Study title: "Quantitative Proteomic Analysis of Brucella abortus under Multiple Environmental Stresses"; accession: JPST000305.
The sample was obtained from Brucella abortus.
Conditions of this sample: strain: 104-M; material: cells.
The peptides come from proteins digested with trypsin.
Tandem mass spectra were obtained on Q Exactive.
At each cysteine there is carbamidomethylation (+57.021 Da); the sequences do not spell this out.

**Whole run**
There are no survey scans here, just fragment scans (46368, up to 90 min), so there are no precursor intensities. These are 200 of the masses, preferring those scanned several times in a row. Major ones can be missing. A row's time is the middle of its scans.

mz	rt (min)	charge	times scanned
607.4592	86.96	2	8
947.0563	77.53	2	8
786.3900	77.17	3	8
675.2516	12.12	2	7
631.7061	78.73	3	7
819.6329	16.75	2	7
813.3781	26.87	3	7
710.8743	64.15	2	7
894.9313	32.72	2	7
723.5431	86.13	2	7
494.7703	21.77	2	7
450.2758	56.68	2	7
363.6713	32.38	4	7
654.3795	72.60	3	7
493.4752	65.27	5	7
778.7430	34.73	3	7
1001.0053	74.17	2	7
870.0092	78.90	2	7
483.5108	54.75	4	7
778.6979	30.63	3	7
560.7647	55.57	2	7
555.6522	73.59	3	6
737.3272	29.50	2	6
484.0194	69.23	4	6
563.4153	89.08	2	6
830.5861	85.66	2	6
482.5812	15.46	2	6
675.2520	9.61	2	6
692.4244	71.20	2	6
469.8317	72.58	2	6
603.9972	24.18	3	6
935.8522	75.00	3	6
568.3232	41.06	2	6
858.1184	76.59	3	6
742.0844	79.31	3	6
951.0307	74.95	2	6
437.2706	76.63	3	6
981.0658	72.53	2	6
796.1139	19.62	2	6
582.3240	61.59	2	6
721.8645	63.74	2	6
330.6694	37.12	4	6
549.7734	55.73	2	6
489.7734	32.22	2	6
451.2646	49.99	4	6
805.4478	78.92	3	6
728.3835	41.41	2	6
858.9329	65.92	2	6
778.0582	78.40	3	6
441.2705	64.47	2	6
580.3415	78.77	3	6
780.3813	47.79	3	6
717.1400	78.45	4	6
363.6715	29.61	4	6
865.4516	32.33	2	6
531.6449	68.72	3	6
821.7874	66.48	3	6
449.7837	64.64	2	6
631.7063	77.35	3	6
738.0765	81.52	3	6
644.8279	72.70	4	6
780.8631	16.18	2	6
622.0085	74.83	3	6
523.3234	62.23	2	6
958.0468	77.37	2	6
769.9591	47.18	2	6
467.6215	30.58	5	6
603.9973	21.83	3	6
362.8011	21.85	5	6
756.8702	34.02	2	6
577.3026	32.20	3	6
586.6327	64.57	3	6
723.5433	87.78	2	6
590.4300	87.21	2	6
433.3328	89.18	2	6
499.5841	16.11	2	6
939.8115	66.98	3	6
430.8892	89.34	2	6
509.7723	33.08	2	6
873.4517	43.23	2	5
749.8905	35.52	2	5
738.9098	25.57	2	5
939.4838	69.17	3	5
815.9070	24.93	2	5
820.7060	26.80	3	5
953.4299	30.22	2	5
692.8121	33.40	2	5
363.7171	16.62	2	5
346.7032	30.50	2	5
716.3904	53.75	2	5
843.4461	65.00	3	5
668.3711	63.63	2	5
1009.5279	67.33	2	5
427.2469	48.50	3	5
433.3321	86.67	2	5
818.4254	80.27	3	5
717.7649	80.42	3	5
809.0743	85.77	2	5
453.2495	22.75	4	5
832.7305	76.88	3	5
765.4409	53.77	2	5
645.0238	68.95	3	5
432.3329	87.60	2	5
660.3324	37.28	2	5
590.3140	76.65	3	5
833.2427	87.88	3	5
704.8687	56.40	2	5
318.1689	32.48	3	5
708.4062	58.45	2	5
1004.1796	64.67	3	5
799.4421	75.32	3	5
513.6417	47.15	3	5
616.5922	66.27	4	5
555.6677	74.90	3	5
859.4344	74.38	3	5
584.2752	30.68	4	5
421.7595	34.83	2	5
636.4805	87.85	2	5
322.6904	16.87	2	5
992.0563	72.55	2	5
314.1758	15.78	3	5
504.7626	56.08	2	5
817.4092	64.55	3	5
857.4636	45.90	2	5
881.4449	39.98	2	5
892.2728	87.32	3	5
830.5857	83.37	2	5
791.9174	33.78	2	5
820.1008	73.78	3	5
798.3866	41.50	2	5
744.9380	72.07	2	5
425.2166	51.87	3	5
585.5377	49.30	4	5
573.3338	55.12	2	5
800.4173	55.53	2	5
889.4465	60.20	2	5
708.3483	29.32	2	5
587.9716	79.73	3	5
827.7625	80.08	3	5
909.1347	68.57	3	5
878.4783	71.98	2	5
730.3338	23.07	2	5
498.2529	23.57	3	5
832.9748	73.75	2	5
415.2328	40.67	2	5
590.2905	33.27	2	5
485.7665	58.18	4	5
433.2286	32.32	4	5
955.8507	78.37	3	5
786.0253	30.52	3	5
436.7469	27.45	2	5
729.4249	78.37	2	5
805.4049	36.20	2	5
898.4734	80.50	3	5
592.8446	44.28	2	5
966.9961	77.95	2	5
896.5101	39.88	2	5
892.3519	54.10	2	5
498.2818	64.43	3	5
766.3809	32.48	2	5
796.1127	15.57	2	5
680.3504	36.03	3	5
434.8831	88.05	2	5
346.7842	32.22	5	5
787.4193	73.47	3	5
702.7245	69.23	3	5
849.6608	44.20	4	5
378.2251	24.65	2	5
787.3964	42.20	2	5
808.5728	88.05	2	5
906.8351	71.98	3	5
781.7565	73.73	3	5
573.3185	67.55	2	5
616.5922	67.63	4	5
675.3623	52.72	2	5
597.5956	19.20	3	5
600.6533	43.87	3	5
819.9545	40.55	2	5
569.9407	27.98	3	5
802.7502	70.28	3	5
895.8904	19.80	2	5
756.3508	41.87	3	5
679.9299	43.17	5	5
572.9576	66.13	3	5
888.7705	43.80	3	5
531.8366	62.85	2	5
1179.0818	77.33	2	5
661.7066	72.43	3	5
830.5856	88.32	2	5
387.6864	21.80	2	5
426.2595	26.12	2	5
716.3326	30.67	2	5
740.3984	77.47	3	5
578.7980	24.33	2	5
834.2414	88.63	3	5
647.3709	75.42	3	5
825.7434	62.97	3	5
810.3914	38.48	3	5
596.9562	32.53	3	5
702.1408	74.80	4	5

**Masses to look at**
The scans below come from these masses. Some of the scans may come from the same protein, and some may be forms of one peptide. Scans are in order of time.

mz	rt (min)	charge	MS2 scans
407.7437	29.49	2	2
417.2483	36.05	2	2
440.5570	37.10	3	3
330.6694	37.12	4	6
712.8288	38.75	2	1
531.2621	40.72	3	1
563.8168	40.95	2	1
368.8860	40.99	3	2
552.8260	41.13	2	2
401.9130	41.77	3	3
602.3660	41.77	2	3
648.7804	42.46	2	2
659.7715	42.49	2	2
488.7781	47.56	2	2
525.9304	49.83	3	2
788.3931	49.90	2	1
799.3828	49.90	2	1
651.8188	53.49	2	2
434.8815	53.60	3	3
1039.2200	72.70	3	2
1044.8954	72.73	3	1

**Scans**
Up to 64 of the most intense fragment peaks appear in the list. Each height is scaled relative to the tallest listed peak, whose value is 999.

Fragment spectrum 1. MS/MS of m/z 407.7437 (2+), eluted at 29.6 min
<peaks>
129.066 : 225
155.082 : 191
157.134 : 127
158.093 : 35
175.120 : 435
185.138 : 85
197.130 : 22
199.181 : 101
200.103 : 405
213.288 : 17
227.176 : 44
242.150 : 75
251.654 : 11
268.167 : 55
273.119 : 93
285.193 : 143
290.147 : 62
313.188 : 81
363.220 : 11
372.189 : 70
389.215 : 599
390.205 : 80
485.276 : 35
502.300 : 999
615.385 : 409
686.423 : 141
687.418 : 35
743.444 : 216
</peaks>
Labelled peaks: 502.300 -> y4 | 389.215 -> y3 | 175.120 -> y1 | 615.385 -> y5 | 200.103 -> b3 | 129.066 -> b2 | 743.444 -> y7 | 285.193 -> a4 | 686.423 -> y6 | 199.181 -> int LI-CO | 273.119 -> y2-NH3 | 313.188 -> b4 | 242.150 -> int GAL | 372.189 -> y3-NH3 | 290.147 -> y2 | 227.176 -> int LI | 158.093 -> y1-NH3 | 485.276 -> y4-NH3 | 363.220 -> y7-H2O^2 | 251.654 -> y4^2
Rank 1: AGALIVDR (confidence 99%)
Protein: Inorganic pyrophosphatase (ppa, Q57AR2)

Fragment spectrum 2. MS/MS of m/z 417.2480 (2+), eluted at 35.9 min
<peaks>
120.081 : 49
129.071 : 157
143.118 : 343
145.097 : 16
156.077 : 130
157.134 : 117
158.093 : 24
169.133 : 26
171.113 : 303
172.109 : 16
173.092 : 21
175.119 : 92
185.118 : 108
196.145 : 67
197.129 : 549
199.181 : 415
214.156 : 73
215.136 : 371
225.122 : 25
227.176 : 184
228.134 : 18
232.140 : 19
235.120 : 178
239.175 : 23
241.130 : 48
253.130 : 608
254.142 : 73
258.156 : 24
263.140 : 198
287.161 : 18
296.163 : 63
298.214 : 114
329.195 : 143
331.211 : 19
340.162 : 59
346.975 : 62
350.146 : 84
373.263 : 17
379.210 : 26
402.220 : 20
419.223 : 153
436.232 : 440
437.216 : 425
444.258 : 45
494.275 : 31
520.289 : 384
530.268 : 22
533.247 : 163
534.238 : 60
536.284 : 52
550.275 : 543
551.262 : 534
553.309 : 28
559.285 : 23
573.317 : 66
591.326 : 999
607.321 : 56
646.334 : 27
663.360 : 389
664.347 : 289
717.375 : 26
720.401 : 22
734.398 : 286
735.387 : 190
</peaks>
Labelled peaks: 253.130 -> y2 | 437.216 -> y4 | 199.181 -> a2 | 227.176 -> b2 | 235.120 -> y2-H2O | 156.077 -> y1 | 298.214 -> b3 | 340.162 -> y3 | 607.321 -> y6 | 536.284 -> y5 | 720.401 -> y7
Rank 1: IIAVPSPH (confidence 99%)
Protein: Inorganic pyrophosphatase (ppa, Q57AR2)

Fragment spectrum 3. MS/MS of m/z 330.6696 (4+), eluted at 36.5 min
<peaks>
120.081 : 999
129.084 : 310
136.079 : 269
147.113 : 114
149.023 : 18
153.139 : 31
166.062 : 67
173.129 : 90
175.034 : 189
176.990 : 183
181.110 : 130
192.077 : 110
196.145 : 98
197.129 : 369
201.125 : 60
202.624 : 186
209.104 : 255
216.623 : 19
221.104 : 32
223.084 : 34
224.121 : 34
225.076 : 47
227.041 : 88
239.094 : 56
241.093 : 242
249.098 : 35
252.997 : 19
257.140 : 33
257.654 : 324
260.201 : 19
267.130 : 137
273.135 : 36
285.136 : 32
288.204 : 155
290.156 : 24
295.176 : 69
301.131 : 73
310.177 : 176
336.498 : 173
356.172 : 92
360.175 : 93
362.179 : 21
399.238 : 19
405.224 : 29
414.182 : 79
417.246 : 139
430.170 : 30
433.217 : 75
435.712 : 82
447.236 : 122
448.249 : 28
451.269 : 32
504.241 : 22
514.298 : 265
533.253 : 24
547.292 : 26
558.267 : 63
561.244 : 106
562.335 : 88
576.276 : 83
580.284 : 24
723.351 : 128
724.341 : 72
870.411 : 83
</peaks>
Labelled peaks: 120.081 -> immonium F | 310.177 -> y2 | 336.498 -> y7^3 | 723.351 -> y5 | 447.236 -> y3 | 147.113 -> y1 | 561.244 -> int HFFE | 360.175 -> y8^3 | 356.172 -> int AHF | 870.411 -> y6 | 576.276 -> y4 | 435.712 -> y6^2 | 433.217 -> b4-NH3 | 295.176 -> b3-H2O | 558.267 -> y4-H2O | 224.121 -> y3^2 | 430.170 -> int EHY | 290.156 -> b5-H2O^2 | 580.284 -> b5-NH3 | 504.241 -> y7^2 | 362.179 -> y5^2 | 216.623 -> b4-H2O^2
Rank 1: QIAHFFEHYK (confidence 99%)
Protein: Inorganic pyrophosphatase (ppa, Q57AR2)

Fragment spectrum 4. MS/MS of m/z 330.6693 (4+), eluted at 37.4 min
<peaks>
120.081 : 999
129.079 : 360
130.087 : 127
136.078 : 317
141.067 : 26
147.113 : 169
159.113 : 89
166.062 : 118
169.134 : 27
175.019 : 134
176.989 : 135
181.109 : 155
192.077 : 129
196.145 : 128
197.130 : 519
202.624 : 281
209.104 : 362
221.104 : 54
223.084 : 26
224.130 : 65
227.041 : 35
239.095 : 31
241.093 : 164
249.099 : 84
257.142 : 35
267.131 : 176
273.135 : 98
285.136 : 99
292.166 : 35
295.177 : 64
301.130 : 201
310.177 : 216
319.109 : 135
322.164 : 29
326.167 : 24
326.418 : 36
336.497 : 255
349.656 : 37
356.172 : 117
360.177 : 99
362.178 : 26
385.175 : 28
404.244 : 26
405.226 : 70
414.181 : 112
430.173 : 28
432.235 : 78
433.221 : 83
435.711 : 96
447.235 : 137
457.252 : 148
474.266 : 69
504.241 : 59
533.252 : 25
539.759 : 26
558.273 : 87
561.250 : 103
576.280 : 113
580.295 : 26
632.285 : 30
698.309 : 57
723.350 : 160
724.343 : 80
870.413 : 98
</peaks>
Same precursor as scan 3. Recurring here: scan 3's y4, y5, y5^2, y6, y6^2, y7^2, y7^3 and y8^3.
Labelled peaks: 120.081 -> immonium F | 209.104 -> int AH | 136.078 -> immonium Y | 336.497 -> y7^3 | 310.177 -> y2 | 301.130 -> int HY | 147.113 -> y1 | 723.350 -> y5 | 181.109 -> int AH-CO | 447.235 -> y3 | 130.087 -> y1-NH3 | 356.172 -> int AHF | 576.280 -> y4 | 414.181 -> int FEH | 561.250 -> int HFFE | 360.177 -> y8^3 | 285.136 -> int HF | 870.413 -> y6 | 273.135 -> int HY-CO | 435.711 -> y6^2 | 558.273 -> y4-H2O | 433.221 -> b4-NH3 | 432.235 -> b4-H2O | 295.177 -> b3-H2O | 504.241 -> y7^2 | 326.418 -> prec-H2O^4 isotope | 257.142 -> int HF-CO | 292.166 -> y2-H2O | 430.173 -> int EHY | 539.759 -> y8^2 | 580.295 -> b5-NH3 | 362.178 -> y5^2 | 326.167 -> prec-H2O^4
Rank 1: QIAHFFEHYK (confidence 99%)
Protein: Inorganic pyrophosphatase (ppa, Q57AR2)

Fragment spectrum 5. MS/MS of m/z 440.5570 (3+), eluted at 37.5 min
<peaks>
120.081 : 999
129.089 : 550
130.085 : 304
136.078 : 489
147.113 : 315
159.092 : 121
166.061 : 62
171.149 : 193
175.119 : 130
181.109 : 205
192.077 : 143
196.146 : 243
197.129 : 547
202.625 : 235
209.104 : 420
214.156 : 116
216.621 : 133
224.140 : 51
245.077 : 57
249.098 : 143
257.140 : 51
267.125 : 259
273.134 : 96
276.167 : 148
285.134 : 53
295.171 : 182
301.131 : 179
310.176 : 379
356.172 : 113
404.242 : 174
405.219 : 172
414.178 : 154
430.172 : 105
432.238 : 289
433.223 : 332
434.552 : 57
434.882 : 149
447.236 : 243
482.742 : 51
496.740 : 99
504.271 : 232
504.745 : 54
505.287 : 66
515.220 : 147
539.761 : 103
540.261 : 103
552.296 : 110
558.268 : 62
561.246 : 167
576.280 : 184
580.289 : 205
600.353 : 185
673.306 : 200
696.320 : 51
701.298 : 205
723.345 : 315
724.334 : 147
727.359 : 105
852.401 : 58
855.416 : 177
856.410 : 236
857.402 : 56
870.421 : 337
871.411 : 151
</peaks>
Same neutral mass as scan 3, in a different charge state. Recurring here: scan 3's y1, y2, y3, y4, y5 and y6.
Labelled peaks: 120.081 -> immonium F | 136.078 -> immonium Y | 209.104 -> int AH | 310.176 -> y2 | 870.421 -> y6 | 433.223 -> b4-NH3 | 723.345 -> y5 | 147.113 -> y1 | 130.085 -> y1-NH3 | 432.238 -> b4-H2O | 447.236 -> y3 | 856.410 -> b7-NH3 | 181.109 -> int AH-CO | 580.289 -> b5-NH3 | 576.280 -> y4 | 301.131 -> int HY | 855.416 -> b7-H2O | 561.246 -> int HFFE | 414.178 -> int FEH | 434.882 -> prec-NH3^3 | 216.621 -> b4-H2O^2 | 214.156 -> a2 | 356.172 -> int AHF | 727.359 -> b6-NH3 | 430.172 -> int EHY | 540.261 -> y8^2 isotope | 539.761 -> y8^2 | 496.740 -> b8-H2O^2 | 273.134 -> int HY-CO | 558.268 -> y4-H2O | 852.401 -> y6-H2O | 434.552 -> prec-H2O^3 | 285.134 -> int HF | 257.140 -> int HF-CO | 224.140 -> b2-H2O
Rank 1: QIAHFFEHYK (confidence 99%)
Protein: Inorganic pyrophosphatase (ppa, Q57AR2)

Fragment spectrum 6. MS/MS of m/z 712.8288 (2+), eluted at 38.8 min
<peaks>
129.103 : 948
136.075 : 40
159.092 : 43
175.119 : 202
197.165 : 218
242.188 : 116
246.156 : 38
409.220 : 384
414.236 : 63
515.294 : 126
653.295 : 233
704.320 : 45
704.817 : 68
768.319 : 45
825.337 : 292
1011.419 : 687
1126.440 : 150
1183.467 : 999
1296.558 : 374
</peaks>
Labelled peaks: 1183.467 -> y10 | 1011.419 -> y8 | 409.220 -> y3 | 1296.558 -> y11 | 825.337 -> y7 | 653.295 -> y5 | 175.119 -> y1 | 1126.440 -> y9 | 242.188 -> b2 | 704.817 -> prec-NH3^2 isotope | 414.236 -> b4 | 768.319 -> y6 | 704.320 -> prec-NH3^2 | 159.092 -> immonium W | 136.075 -> immonium Y | 246.156 -> y2
Rank 1: KIGDWGDEDYAR (confidence 99%)
Protein: Inorganic pyrophosphatase (ppa, Q57AR2)

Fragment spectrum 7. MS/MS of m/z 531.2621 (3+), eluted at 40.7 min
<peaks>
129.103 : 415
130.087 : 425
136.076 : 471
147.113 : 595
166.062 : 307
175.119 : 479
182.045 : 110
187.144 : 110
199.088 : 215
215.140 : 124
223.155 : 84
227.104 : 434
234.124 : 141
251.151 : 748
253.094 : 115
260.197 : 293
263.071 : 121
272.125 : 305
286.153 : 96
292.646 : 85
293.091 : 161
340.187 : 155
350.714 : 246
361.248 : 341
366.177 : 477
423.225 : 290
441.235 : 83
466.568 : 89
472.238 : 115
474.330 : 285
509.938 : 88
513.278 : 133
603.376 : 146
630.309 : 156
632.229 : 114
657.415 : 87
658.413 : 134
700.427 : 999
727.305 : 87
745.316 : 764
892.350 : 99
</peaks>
Labelled peaks: 700.427 -> y6 | 745.316 -> b6 | 251.151 -> b2 | 147.113 -> y1 | 366.177 -> b3 | 136.076 -> immonium Y | 227.104 -> int PE | 130.087 -> y1-NH3 | 129.103 -> y1-H2O | 361.248 -> y3 | 260.197 -> y2 | 474.330 -> y4 | 350.714 -> y6^2 | 340.187 -> int PEI | 603.376 -> y5 | 215.140 -> int IT | 263.071 -> int DM(+15.99) | 253.094 -> int HD | 187.144 -> int IT-CO | 892.350 -> b7 | 727.305 -> b6-H2O | 223.155 -> a2 | 441.235 -> int PEIT
Rank 1: IHDYTDM(+15.99)PEITLK (confidence 99%)
Protein: Inorganic pyrophosphatase (ppa, Q57AR2)

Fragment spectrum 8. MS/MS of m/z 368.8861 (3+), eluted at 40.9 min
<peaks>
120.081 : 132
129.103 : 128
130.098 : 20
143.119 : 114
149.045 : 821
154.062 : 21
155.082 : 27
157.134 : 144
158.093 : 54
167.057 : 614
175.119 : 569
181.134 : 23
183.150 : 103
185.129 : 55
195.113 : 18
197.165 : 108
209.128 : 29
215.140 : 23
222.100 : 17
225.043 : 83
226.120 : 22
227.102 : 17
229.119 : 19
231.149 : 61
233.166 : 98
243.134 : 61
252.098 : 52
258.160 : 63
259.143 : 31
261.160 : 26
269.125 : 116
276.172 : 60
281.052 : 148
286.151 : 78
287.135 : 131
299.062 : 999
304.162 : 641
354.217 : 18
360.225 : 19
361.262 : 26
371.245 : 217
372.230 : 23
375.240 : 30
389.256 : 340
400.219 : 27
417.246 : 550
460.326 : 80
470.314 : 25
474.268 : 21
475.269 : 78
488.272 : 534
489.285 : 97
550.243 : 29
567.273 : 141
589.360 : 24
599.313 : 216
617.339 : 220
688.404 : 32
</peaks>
Labelled peaks: 304.162 -> y2 | 175.119 -> y1 | 417.246 -> y3 | 389.256 -> b3 | 371.245 -> b3-H2O | 599.313 -> y5-H2O | 120.081 -> immonium F | 287.135 -> y2-NH3 | 286.151 -> y2-H2O | 258.160 -> b2-H2O | 276.172 -> b2 | 158.093 -> y1-NH3 | 688.404 -> b6 | 259.143 -> b2-NH3 | 209.128 -> y3^2 | 400.219 -> y3-NH3 | 361.262 -> a3 | 470.314 -> b4-H2O | 372.230 -> b3-NH3
Rank 1: KFIVEAIER (confidence 99%)
Protein: Inorganic pyrophosphatase (ppa, Q57AR2)

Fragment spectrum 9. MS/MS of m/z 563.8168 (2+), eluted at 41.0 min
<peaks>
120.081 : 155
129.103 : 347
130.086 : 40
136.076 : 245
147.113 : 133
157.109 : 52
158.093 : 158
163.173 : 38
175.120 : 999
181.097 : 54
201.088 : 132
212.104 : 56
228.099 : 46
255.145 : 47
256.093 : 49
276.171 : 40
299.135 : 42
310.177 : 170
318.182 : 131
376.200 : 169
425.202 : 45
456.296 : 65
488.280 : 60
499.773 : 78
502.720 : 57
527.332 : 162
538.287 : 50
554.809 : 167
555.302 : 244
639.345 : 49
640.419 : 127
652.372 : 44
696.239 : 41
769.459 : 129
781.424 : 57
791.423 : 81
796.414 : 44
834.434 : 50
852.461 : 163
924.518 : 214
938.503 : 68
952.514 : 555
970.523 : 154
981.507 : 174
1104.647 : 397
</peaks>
Labelled peaks: 175.120 -> y1 | 952.514 -> b8 | 555.302 -> prec-NH3^2 | 924.518 -> a8 | 981.507 -> y8-NH3 | 554.809 -> prec-H2O^2 | 158.093 -> y1-NH3 | 120.081 -> immonium F | 499.773 -> y8^2 | 488.280 -> y4 | 157.109 -> y1-H2O | 834.434 -> y7-NH3 | 639.345 -> b5 | 276.171 -> b2
Rank 1: KFIVEAIER with a sodium ion in place of a proton (+21.982 Da) (unlocalised) (confidence 90%)
Protein: Inorganic pyrophosphatase (ppa, Q57AR2)

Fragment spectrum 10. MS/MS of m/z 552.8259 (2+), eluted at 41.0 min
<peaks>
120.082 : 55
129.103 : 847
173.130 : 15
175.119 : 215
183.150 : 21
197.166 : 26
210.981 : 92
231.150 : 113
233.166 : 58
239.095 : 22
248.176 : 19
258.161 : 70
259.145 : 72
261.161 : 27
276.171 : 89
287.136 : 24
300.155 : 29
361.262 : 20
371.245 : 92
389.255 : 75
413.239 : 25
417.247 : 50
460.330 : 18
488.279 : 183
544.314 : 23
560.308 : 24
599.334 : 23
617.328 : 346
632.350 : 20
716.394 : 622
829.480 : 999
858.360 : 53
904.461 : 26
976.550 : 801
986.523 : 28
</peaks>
Same neutral mass as scan 8, at another charge and at about the same time. Recurring here: that scan's b2, b3, y1 and y3.
Labelled peaks: 829.480 -> y7 | 976.550 -> y8 | 716.394 -> y6 | 617.328 -> y5 | 175.119 -> y1 | 488.279 -> y4 | 371.245 -> b3-H2O | 276.171 -> b2 | 389.255 -> b3 | 259.145 -> b2-NH3 | 258.161 -> b2-H2O | 233.166 -> int FI-CO | 120.082 -> immonium F | 417.247 -> y3 | 300.155 -> int VEA | 261.161 -> int FI | 413.239 -> int IVEA | 287.136 -> y2-NH3 | 544.314 -> prec-NH3^2 | 361.262 -> a3 | 248.176 -> a2
Rank 1: KFIVEAIER (confidence 99%)
Protein: Inorganic pyrophosphatase (ppa, Q57AR2)

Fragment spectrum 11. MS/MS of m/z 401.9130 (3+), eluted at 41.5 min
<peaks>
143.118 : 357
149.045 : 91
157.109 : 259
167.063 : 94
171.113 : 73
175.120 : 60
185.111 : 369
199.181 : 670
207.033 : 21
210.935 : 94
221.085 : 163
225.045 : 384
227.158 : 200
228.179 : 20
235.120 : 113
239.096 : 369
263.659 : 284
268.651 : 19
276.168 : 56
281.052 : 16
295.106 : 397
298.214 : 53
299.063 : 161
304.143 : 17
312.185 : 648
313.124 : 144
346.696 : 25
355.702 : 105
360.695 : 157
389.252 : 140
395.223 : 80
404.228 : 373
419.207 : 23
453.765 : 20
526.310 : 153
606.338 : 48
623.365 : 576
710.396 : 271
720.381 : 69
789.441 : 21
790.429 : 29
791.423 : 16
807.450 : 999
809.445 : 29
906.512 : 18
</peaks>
Relative to scan 2, the neutral mass is about 370.24 Da heavier. Shared peaks include scan 2's b3. Shifted by that mass: that scan's y1 to 526.310 (y4 here), y2 to 623.365 (y5 here), y3 to 710.396 (y6 here), y4 to 807.450 (y7 here), y5 to 906.512 (y8 here).
Labelled peaks: 807.450 -> y7 | 199.181 -> a2 | 312.185 -> y5^2 | 623.365 -> y5 | 404.228 -> y7^2 | 143.118 -> int AV-CO | 263.659 -> y4^2 | 710.396 -> y6 | 157.109 -> y1-H2O | 526.310 -> y4 | 389.252 -> y3 | 235.120 -> int PH | 355.702 -> y6^2 | 395.223 -> y7-H2O^2 | 171.113 -> int AV | 175.120 -> y1 | 276.168 -> y2 | 298.214 -> b3 | 606.338 -> y5-NH3 | 790.429 -> y7-NH3 | 346.696 -> y6-H2O^2 | 419.207 -> int PSPH | 789.441 -> y7-H2O | 453.765 -> y8^2 | 906.512 -> y8
Rank 1: IIAVPSPHLTR (confidence 99%)
Protein: Inorganic pyrophosphatase (ppa, Q57AR2)

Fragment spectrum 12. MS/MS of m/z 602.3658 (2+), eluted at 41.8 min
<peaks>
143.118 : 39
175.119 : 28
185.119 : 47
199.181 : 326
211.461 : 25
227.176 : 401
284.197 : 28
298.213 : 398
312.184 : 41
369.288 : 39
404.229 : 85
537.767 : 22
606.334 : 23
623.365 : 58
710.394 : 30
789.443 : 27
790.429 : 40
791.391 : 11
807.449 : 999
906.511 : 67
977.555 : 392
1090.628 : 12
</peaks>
The same neutral mass as scan 11, at another charge and at about the same time. Shared peaks include scan 11's b3, y1, y5, y5^2, y6, y7, y7^2 and y8.
Labelled peaks: 807.449 -> y7 | 227.176 -> b2 | 298.213 -> b3 | 977.555 -> y9 | 199.181 -> a2 | 404.229 -> y7^2 | 906.511 -> y8 | 623.365 -> y5 | 312.184 -> y5^2 | 790.429 -> y7-NH3 | 710.394 -> y6 | 175.119 -> y1 | 284.197 -> int IAV | 789.443 -> y7-H2O | 606.334 -> y5-NH3
Rank 1: IIAVPSPHLTR (confidence 99%)
Protein: Inorganic pyrophosphatase (ppa, Q57AR2)

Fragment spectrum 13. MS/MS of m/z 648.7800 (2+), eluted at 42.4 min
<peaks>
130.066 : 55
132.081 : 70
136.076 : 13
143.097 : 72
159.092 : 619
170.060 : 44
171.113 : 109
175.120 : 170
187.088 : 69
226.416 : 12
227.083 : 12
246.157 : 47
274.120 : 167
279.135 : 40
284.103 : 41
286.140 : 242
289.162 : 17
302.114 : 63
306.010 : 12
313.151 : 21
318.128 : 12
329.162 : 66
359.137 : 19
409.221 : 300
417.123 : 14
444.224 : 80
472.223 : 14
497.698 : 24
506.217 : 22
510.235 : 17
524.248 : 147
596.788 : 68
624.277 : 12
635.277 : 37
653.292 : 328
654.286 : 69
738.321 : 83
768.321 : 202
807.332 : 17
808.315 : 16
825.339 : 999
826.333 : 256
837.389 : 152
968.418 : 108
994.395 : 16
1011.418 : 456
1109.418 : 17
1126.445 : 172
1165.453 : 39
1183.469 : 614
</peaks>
Compared with scan 6, the neutral mass is about 128.10 Da lighter. Recurring here: that scan's y2, y3, y5, y6, y7, y8, y9 and y10. Moved by the same mass: scan 6's b4 to 286.140 (b3 here).
Labelled peaks: 825.339 -> y7 | 159.092 -> immonium W | 1183.469 -> y10 | 1011.418 -> y8 | 653.292 -> y5 | 409.221 -> y3 | 286.140 -> b3 | 768.321 -> y6 | 1126.445 -> y9 | 175.120 -> y1 | 274.120 -> int DW-CO | 524.248 -> y4 | 171.113 -> b2 | 444.224 -> a4 | 302.114 -> int DW | 246.157 -> y2 | 1165.453 -> y10-H2O | 635.277 -> y5-H2O | 497.698 -> y8-NH3^2 | 506.217 -> y8^2 | 359.137 -> int GDW | 807.332 -> y7-H2O | 1109.418 -> y9-NH3 | 808.315 -> y7-NH3 | 994.395 -> y8-NH3 | 472.223 -> b4 | 136.076 -> immonium Y
Rank 1: IGDWGDEDYAR (confidence 99%)
Protein: Inorganic pyrophosphatase (ppa, Q57AR2)
Another precursor seems to contribute: AAWMVNNGYDR, charge 2, m/z 648.79; its peaks: 329.162 -> b3 | 510.235 -> y4 | 624.277 -> y5 | 738.321 -> y6 | 837.389 -> y7

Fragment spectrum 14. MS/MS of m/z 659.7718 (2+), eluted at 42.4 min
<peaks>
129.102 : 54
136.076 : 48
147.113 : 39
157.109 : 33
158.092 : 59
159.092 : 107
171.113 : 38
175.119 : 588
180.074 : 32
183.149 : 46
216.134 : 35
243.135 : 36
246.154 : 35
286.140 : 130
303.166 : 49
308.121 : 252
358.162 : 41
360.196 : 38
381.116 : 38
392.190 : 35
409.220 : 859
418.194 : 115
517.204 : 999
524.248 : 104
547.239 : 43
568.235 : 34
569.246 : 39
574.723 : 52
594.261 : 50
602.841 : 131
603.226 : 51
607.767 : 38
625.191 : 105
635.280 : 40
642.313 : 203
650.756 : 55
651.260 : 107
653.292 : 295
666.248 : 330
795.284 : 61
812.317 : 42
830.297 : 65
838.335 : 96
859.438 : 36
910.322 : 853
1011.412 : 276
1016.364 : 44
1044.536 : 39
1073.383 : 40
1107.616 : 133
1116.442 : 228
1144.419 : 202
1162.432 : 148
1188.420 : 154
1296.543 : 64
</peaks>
Against scan 13, this peptide measures about 21.98 Da heavier. Shared peaks include that scan's b2, y1, y2, y3, y4, y5 and y8. Moved by the same mass: scan 13's b3 to 308.121.
Labelled peaks: 409.220 -> y3 | 910.322 -> b8 | 175.119 -> y1 | 666.248 -> b6 | 653.292 -> y5 | 1011.412 -> y8 | 308.121 -> b3 | 1144.419 -> b10 | 1188.420 -> y10-NH3 | 651.260 -> prec-NH3^2 | 159.092 -> immonium W | 524.248 -> y4 | 795.284 -> b7 | 158.092 -> y1-NH3 | 650.756 -> prec-H2O^2 | 574.723 -> y9^2 | 603.226 -> y10^2 | 136.076 -> immonium Y | 635.280 -> y5-H2O | 1073.383 -> b9 | 171.113 -> b2 | 381.116 -> int GD(+21.98)W | 246.154 -> y2 | 392.190 -> y3-NH3 | 157.109 -> y1-H2O
Rank 1: IGDWGDEDYAR with a sodium ion in place of a proton (+21.982 Da); the site is not settled (confidence 90%)
Protein: Inorganic pyrophosphatase (ppa, Q57AR2)

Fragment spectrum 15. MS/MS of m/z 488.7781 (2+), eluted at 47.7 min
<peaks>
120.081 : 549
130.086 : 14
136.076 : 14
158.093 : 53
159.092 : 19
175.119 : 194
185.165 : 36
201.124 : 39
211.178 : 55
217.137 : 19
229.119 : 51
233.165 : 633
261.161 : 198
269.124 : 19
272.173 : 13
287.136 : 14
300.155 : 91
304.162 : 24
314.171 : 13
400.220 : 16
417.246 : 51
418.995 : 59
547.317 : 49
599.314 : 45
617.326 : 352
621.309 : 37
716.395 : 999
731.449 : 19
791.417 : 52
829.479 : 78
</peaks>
Compared with scan 8, this peptide measures about 128.09 Da lighter. The peaks in common include scan 8's y1, y2 and y3. Moved by the same mass: scan 8's b3 to 261.161 (b2 here).
Labelled peaks: 716.395 -> y6 | 233.165 -> a2 | 120.081 -> immonium F | 617.326 -> y5 | 261.161 -> b2 | 175.119 -> y1 | 300.155 -> int VEA | 829.479 -> y7 | 158.093 -> y1-NH3 | 229.119 -> int VE | 417.246 -> y3 | 599.314 -> y5-H2O | 201.124 -> int VE-CO | 304.162 -> y2 | 400.220 -> y3-NH3 | 287.136 -> y2-NH3 | 314.171 -> int EAI
Rank 1: FIVEAIER (confidence 99%)
Protein: Inorganic pyrophosphatase (ppa, Q57AR2)

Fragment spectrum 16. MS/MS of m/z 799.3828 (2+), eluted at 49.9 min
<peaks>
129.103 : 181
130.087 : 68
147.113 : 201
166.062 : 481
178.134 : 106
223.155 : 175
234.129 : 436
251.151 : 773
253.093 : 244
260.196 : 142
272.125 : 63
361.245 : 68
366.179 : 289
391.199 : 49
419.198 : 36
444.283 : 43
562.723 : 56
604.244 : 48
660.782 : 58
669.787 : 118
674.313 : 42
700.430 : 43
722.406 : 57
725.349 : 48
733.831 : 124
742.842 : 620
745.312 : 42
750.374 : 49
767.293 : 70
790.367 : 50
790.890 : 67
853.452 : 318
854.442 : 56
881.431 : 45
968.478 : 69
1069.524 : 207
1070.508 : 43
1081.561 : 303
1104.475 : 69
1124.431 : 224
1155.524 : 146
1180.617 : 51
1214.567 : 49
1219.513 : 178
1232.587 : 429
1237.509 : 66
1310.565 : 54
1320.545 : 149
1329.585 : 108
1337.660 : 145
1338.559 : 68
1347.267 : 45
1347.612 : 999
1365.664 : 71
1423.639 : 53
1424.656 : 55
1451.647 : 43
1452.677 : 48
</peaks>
Against scan 7, this peptide measures about 5.99 Da heavier. Recurring here: scan 7's b2, b3, b6, y1, y2 and y3.
Labelled peaks: 1347.612 -> y11 | 251.151 -> b2 | 742.842 -> y12^2 | 1232.587 -> y10 | 853.452 -> y7 | 366.179 -> b3 | 253.093 -> int HD | 1124.431 -> b9 | 1069.524 -> y9 | 147.113 -> y1 | 129.103 -> y1-H2O | 1219.513 -> b10-H2O | 223.155 -> a2 | 1320.545 -> b11-H2O | 260.196 -> y2 | 733.831 -> y12-H2O^2 | 669.787 -> b11^2 | 1329.585 -> y11-H2O | 968.478 -> y8 | 130.087 -> y1-NH3 | 361.245 -> y3 | 1338.559 -> b11 | 1237.509 -> b10 | 660.782 -> b11-H2O^2 | 722.406 -> y6 | 562.723 -> b9^2 | 1310.565 -> a11 | 790.367 -> prec-H2O^2 | 1214.567 -> y10-H2O | 1451.647 -> b12 | 674.313 -> y11^2 | 745.312 -> b6
Rank 1: IHDYTDMPEITLK plus a sodium ion in place of a proton (+21.982 Da), site not determined (confidence 90%)
Protein: Inorganic pyrophosphatase (ppa, Q57AR2)

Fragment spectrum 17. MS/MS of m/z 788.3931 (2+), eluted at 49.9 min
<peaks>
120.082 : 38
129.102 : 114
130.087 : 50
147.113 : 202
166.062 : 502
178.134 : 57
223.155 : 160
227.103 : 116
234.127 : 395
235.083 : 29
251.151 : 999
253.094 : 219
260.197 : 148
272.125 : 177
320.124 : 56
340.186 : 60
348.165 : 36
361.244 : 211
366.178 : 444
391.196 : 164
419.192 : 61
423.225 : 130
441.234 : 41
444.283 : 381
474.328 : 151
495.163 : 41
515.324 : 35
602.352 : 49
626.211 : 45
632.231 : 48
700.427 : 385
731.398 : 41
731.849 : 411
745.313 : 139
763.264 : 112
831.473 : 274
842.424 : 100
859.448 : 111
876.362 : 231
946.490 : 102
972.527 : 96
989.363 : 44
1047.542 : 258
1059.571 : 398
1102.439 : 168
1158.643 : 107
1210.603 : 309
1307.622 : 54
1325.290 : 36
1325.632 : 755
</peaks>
Relative to scan 7, the neutral mass is about 15.99 Da lighter. The peaks in common include that scan's b2, b3, b6, y1, y2, y3, y4 and y6. Moved by the same mass: that scan's b7 to 876.362.
Labelled peaks: 251.151 -> b2 | 1325.632 -> y11 | 366.178 -> b3 | 731.849 -> y12^2 | 700.427 -> y6 | 1210.603 -> y10 | 831.473 -> y7 | 1047.542 -> y9 | 876.362 -> b7 | 253.094 -> int HD | 361.244 -> y3 | 147.113 -> y1 | 223.155 -> a2 | 474.328 -> y4 | 260.197 -> y2 | 745.313 -> b6 | 227.103 -> int PE | 129.102 -> y1-H2O | 946.490 -> y8 | 340.186 -> int PEI | 1307.622 -> y11-H2O | 130.087 -> y1-NH3 | 441.234 -> int PEIT | 348.165 -> b3-H2O
Rank 1: IHDYTDMPEITLK (confidence 99%)
Protein: Inorganic pyrophosphatase (ppa, Q57AR2)
Another precursor seems to contribute: VGDFVSIQESAPISK, charge 2, m/z 788.92; its peaks: 272.125 -> b3 | 419.192 -> b4 | 444.283 -> y4 | 602.352 -> y6 | 731.398 -> y7 | 859.448 -> y8 | 1059.571 -> y10 | 1158.643 -> y11

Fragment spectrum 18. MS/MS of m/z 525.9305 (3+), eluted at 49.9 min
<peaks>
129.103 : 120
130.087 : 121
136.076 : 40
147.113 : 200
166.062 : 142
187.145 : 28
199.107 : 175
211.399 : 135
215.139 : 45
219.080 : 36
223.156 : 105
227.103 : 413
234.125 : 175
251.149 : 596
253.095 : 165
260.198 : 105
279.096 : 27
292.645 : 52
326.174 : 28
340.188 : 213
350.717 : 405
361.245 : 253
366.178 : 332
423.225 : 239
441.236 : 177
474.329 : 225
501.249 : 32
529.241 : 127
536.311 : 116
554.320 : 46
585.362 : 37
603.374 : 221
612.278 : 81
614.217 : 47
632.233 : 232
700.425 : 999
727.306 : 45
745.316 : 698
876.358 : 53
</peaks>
Same neutral mass as scan 17, at another charge and at about the same time. Shared peaks include scan 17's b3, b6, b7, y1, y2, y3, y4 and y6.
Labelled peaks: 700.425 -> y6 | 745.316 -> b6 | 251.149 -> b2 | 227.103 -> int PE | 350.717 -> y6^2 | 366.178 -> b3 | 361.245 -> y3 | 474.329 -> y4 | 603.374 -> y5 | 340.188 -> int PEI | 147.113 -> y1 | 441.236 -> int PEIT | 199.107 -> int PE-CO | 253.095 -> int HD | 529.241 -> b4 | 130.087 -> y1-NH3 | 129.103 -> y1-H2O | 260.198 -> y2 | 223.156 -> a2 | 612.278 -> b5-H2O | 876.358 -> b7 | 554.320 -> int PEITL | 215.139 -> int IT | 727.306 -> b6-H2O | 136.076 -> immonium Y | 585.362 -> y5-H2O | 501.249 -> a4 | 187.145 -> int IT-CO | 279.096 -> int DY
Rank 1: IHDYTDMPEITLK (confidence 99%)
Protein: Inorganic pyrophosphatase (ppa, Q57AR2)

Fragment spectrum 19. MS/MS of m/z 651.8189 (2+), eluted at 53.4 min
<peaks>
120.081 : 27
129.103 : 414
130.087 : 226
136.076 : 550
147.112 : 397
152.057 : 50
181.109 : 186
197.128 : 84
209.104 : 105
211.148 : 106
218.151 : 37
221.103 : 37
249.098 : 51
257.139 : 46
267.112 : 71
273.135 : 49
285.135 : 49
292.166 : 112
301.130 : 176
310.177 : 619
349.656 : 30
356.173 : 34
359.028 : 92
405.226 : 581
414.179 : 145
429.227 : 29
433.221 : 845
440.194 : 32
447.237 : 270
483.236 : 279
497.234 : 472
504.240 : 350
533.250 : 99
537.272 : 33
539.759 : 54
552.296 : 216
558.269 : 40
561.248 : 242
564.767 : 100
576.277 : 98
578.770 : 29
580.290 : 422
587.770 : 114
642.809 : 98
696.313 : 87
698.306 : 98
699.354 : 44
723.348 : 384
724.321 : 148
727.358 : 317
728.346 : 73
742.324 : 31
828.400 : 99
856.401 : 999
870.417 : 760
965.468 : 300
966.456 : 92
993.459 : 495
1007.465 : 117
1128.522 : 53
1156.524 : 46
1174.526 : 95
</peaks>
Compared with scan 4, this peptide measures about 17.02 Da lighter. Shared peaks include scan 4's y1, y2, y3, y4, y5, y6, y7^2 and y8^2.
Labelled peaks: 856.401 -> b7 | 433.221 -> b4 | 870.417 -> y6 | 310.177 -> y2 | 405.226 -> a4 | 136.076 -> immonium Y | 993.459 -> b8 | 497.234 -> b8^2 | 580.290 -> b5 | 129.103 -> y1-H2O | 147.112 -> y1 | 723.348 -> y5 | 504.240 -> y7^2 | 727.358 -> b6 | 965.468 -> a8 | 447.237 -> y3 | 561.248 -> int HFFE | 130.087 -> y1-NH3 | 552.296 -> a5 | 181.109 -> int AH-CO | 301.130 -> int HY | 414.179 -> int FEH | 292.166 -> y2-H2O | 209.104 -> int AH | 828.400 -> a7 | 642.809 -> prec-H2O^2 | 576.277 -> y4 | 197.128 -> a2 | 539.759 -> y8^2 | 1128.522 -> a9 | 273.135 -> int HY-CO | 285.135 -> int HF | 257.139 -> int HF-CO | 1156.524 -> b9 | 558.269 -> y4-H2O | 356.173 -> int AHF | 429.227 -> y3-H2O | 578.770 -> b9^2 | 120.081 -> immonium F
Rank 1: (-17.03)-QIAHFFEHYK (confidence 99%)
Protein: Inorganic pyrophosphatase (ppa, Q57AR2)

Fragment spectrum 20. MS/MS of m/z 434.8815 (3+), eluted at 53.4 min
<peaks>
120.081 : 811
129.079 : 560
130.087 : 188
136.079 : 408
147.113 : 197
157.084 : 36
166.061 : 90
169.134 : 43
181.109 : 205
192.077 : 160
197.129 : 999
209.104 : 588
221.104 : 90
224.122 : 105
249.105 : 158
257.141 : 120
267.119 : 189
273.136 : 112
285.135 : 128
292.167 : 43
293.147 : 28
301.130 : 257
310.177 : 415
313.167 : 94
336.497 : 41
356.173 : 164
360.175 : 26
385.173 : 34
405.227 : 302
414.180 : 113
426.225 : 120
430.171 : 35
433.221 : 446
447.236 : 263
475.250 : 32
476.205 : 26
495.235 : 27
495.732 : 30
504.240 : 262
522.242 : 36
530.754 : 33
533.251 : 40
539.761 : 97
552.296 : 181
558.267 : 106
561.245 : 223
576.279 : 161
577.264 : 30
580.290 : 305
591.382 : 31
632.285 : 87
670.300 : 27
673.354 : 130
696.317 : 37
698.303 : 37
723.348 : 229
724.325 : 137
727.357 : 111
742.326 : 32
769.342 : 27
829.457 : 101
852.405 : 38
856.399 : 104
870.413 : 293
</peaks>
The same neutral mass as scan 19, at another charge and at about the same time. Recurring here: that scan's y1, y2, y3, y4, y5, y6, y7^2 and y8^2.
Labelled peaks: 197.129 -> a2 | 120.081 -> immonium F | 209.104 -> int AH | 433.221 -> b4 | 310.177 -> y2 | 136.079 -> immonium Y | 580.290 -> b5 | 405.227 -> a4 | 870.413 -> y6 | 447.236 -> y3 | 504.240 -> y7^2 | 301.130 -> int HY | 723.348 -> y5 | 561.245 -> int HFFE | 181.109 -> int AH-CO | 147.113 -> y1 | 130.087 -> y1-NH3 | 552.296 -> a5 | 356.173 -> int AHF | 576.279 -> y4 | 285.135 -> int HF | 257.141 -> int HF-CO | 414.180 -> int FEH | 273.136 -> int HY-CO | 727.357 -> b6 | 558.267 -> y4-H2O | 224.122 -> y3^2 | 856.399 -> b7 | 539.761 -> y8^2 | 292.167 -> y2-H2O | 336.497 -> y7^3 | 852.405 -> y6-H2O | 430.171 -> int EHY | 530.754 -> y8-H2O^2 | 495.732 -> y7-NH3^2 | 293.147 -> y2-NH3 | 495.235 -> y7-H2O^2 | 360.175 -> y8^3
Rank 1: (-17.03)-QIAHFFEHYK (confidence 99%)
Protein: Inorganic pyrophosphatase (ppa, Q57AR2)

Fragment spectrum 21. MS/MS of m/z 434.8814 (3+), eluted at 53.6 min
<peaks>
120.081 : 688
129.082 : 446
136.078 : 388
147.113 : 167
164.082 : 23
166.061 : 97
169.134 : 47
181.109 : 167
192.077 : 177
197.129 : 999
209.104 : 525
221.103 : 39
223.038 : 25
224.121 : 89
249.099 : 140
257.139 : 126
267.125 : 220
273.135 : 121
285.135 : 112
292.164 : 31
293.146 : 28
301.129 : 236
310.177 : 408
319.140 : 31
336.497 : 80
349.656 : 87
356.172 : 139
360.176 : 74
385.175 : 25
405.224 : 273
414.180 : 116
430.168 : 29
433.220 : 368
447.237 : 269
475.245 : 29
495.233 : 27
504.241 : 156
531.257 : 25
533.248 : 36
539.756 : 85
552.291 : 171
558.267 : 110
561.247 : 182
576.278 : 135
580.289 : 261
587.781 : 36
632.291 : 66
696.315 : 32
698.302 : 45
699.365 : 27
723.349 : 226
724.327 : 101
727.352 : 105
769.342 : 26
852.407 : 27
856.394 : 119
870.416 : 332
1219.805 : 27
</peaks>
Same precursor as scan 20 and at about the same time. Shared peaks include scan 20's y3^2, y4, y5, y6, y7^2, y7^3, y8^2 and y8^3.
Labelled peaks: 197.129 -> a2 | 120.081 -> immonium F | 209.104 -> int AH | 310.177 -> y2 | 433.220 -> b4 | 870.416 -> y6 | 405.224 -> a4 | 447.237 -> y3 | 580.289 -> b5 | 301.129 -> int HY | 723.349 -> y5 | 561.247 -> int HFFE | 552.291 -> a5 | 147.113 -> y1 | 181.109 -> int AH-CO | 504.241 -> y7^2 | 356.172 -> int AHF | 576.278 -> y4 | 257.139 -> int HF-CO | 273.135 -> int HY-CO | 856.394 -> b7 | 414.180 -> int FEH | 285.135 -> int HF | 558.267 -> y4-H2O | 727.352 -> b6 | 224.121 -> y3^2 | 539.756 -> y8^2 | 336.497 -> y7^3 | 360.176 -> y8^3 | 292.164 -> y2-H2O | 293.146 -> y2-NH3 | 495.233 -> y7-H2O^2 | 852.407 -> y6-H2O | 699.365 -> a6
Rank 1: (-17.03)-QIAHFFEHYK (confidence 99%)
Protein: Inorganic pyrophosphatase (ppa, Q57AR2)

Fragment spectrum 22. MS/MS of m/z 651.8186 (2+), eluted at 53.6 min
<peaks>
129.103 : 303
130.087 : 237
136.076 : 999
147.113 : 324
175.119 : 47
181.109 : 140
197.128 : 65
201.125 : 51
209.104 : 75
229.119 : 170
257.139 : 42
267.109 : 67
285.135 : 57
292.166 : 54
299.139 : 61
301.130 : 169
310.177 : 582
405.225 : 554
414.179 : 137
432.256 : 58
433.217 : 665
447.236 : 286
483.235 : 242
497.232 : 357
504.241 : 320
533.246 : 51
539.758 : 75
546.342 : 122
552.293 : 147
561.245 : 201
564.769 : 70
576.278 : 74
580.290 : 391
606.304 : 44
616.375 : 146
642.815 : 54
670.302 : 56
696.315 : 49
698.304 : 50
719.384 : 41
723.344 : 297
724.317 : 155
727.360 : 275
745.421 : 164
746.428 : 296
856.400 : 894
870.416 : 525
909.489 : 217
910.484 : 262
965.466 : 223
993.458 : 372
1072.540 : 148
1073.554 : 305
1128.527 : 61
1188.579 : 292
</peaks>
The same neutral mass as scan 20, at another charge and at about the same time. Shared peaks include scan 20's y1, y2, y3, y4, y5, y6, y7^2 and y8^2.
Labelled peaks: 136.076 -> immonium Y | 856.400 -> b7 | 433.217 -> b4 | 310.177 -> y2 | 405.225 -> a4 | 870.416 -> y6 | 580.290 -> b5 | 993.458 -> b8 | 497.232 -> b8^2 | 147.113 -> y1 | 504.241 -> y7^2 | 129.103 -> y1-H2O | 723.344 -> y5 | 447.236 -> y3 | 727.360 -> b6 | 130.087 -> y1-NH3 | 965.466 -> a8 | 561.245 -> int HFFE | 301.130 -> int HY | 552.293 -> a5 | 181.109 -> int AH-CO | 414.179 -> int FEH | 209.104 -> int AH | 539.758 -> y8^2 | 576.278 -> y4 | 267.109 -> int EH | 197.128 -> a2 | 285.135 -> int HF | 642.815 -> prec-H2O^2 | 292.166 -> y2-H2O | 257.139 -> int HF-CO
Rank 1: (-17.03)-QIAHFFEHYK (confidence 99%)
Protein: Inorganic pyrophosphatase (ppa, Q57AR2)

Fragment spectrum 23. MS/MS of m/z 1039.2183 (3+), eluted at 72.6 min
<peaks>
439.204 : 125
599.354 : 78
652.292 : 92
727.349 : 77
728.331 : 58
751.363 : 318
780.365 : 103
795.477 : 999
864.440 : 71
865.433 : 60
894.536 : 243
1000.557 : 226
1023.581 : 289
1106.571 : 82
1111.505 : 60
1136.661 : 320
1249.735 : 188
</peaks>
Labelled peaks: 795.477 -> y8 | 1136.661 -> y11 | 1023.581 -> y10 | 894.536 -> y9 | 1000.557 -> y19^2 | 1249.735 -> y12 | 652.292 -> int PPEDVN | 599.354 -> y6 | 727.349 -> b7-H2O | 728.331 -> b7-NH3
Rank 1: MNIDAISIGSNPPEDVNVIIEVPVGGQPIK (confidence 60%)
Protein: Inorganic pyrophosphatase (ppa, Q57AR2), if the peptide is right

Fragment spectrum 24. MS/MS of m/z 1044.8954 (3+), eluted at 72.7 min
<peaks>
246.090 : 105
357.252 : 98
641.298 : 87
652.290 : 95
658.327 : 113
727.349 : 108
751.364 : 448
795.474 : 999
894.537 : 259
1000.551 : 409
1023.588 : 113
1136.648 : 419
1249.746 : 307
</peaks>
Labelled peaks: 795.474 -> y8 | 1136.648 -> y11 | 1000.551 -> y19^2 | 1249.746 -> y12 | 894.537 -> y9 | 1023.588 -> y10 | 357.252 -> y3 | 652.290 -> int PPEDVN
Rank 1: M(+15.99)NIDAISIGSNPPEDVNVIIEVPVGGQPIK at M+1 (confidence 55%)
Protein: Inorganic pyrophosphatase (ppa, Q57AR2), if the peptide is right

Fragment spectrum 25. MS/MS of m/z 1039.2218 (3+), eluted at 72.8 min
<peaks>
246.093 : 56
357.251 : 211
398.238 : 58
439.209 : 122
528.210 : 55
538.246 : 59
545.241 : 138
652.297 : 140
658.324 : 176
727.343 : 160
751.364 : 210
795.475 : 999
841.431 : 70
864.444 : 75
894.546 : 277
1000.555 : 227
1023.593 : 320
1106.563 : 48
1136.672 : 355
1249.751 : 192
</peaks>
Labelled peaks: 795.475 -> y8 | 1136.672 -> y11 | 1023.593 -> y10 | 894.546 -> y9 | 1000.555 -> y19^2 | 357.251 -> y3 | 1249.751 -> y12 | 658.324 -> b6 | 727.343 -> b7-H2O | 652.297 -> int PPEDVN | 545.241 -> b5 | 398.238 -> y8^2 | 246.093 -> b2 | 528.210 -> b5-NH3
Rank 1: MNIDAISIGSNPPEDVNVIIEVPVGGQPIK (confidence 90%)
Protein: Inorganic pyrophosphatase (ppa, Q57AR2)

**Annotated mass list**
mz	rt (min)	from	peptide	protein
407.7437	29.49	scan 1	AGALIVDR	ppa
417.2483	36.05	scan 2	IIAVPSPH	ppa
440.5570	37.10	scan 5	QIAHFFEHYK	ppa
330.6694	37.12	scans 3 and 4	QIAHFFEHYK	ppa
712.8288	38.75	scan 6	KIGDWGDEDYAR	ppa
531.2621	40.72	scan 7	IHDYTDM(+15.99)PEITLK	ppa
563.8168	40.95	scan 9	KFIVEAIER plus a sodium ion in place of a proton (+21.982 Da), site not determined	ppa
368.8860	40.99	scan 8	KFIVEAIER	ppa
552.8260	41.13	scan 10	KFIVEAIER	ppa
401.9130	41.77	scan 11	IIAVPSPHLTR	ppa
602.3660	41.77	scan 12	IIAVPSPHLTR	ppa
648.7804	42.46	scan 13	IGDWGDEDYAR	ppa
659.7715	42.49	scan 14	IGDWGDEDYAR and a sodium ion in place of a proton (+21.982 Da), position not fixed by the fragments	ppa
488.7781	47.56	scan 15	FIVEAIER	ppa
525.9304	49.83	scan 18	IHDYTDMPEITLK	ppa
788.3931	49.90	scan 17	IHDYTDMPEITLK	ppa
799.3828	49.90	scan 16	IHDYTDMPEITLK and a sodium ion in place of a proton (+21.982 Da), position not fixed by the fragments	ppa
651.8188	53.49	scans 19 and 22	(-17.03)-QIAHFFEHYK	ppa
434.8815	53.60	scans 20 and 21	(-17.03)-QIAHFFEHYK	ppa
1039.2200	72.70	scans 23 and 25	MNIDAISIGSNPPEDVNVIIEVPVGGQPIK	ppa
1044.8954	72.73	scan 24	M(+15.99)NIDAISIGSNPPEDVNVIIEVPVGGQPIK at M+1 (uncertain)	ppa, if the peptide is right

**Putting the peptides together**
- Scans 1, 2, 3, 4, 5, 6, 7, 8, 9, 10, 11, 12, 13, 14, 15, 16, 17, 18, 19, 20, 21, 22 and 25: 10 peptides of Inorganic pyrophosphatase (ppa, Q57AR2). These scans cover residues 1-30, 37-44, 106-116, 121-143 and 152-172 of its 176 residues. Scans 23 and 24 may belong here too.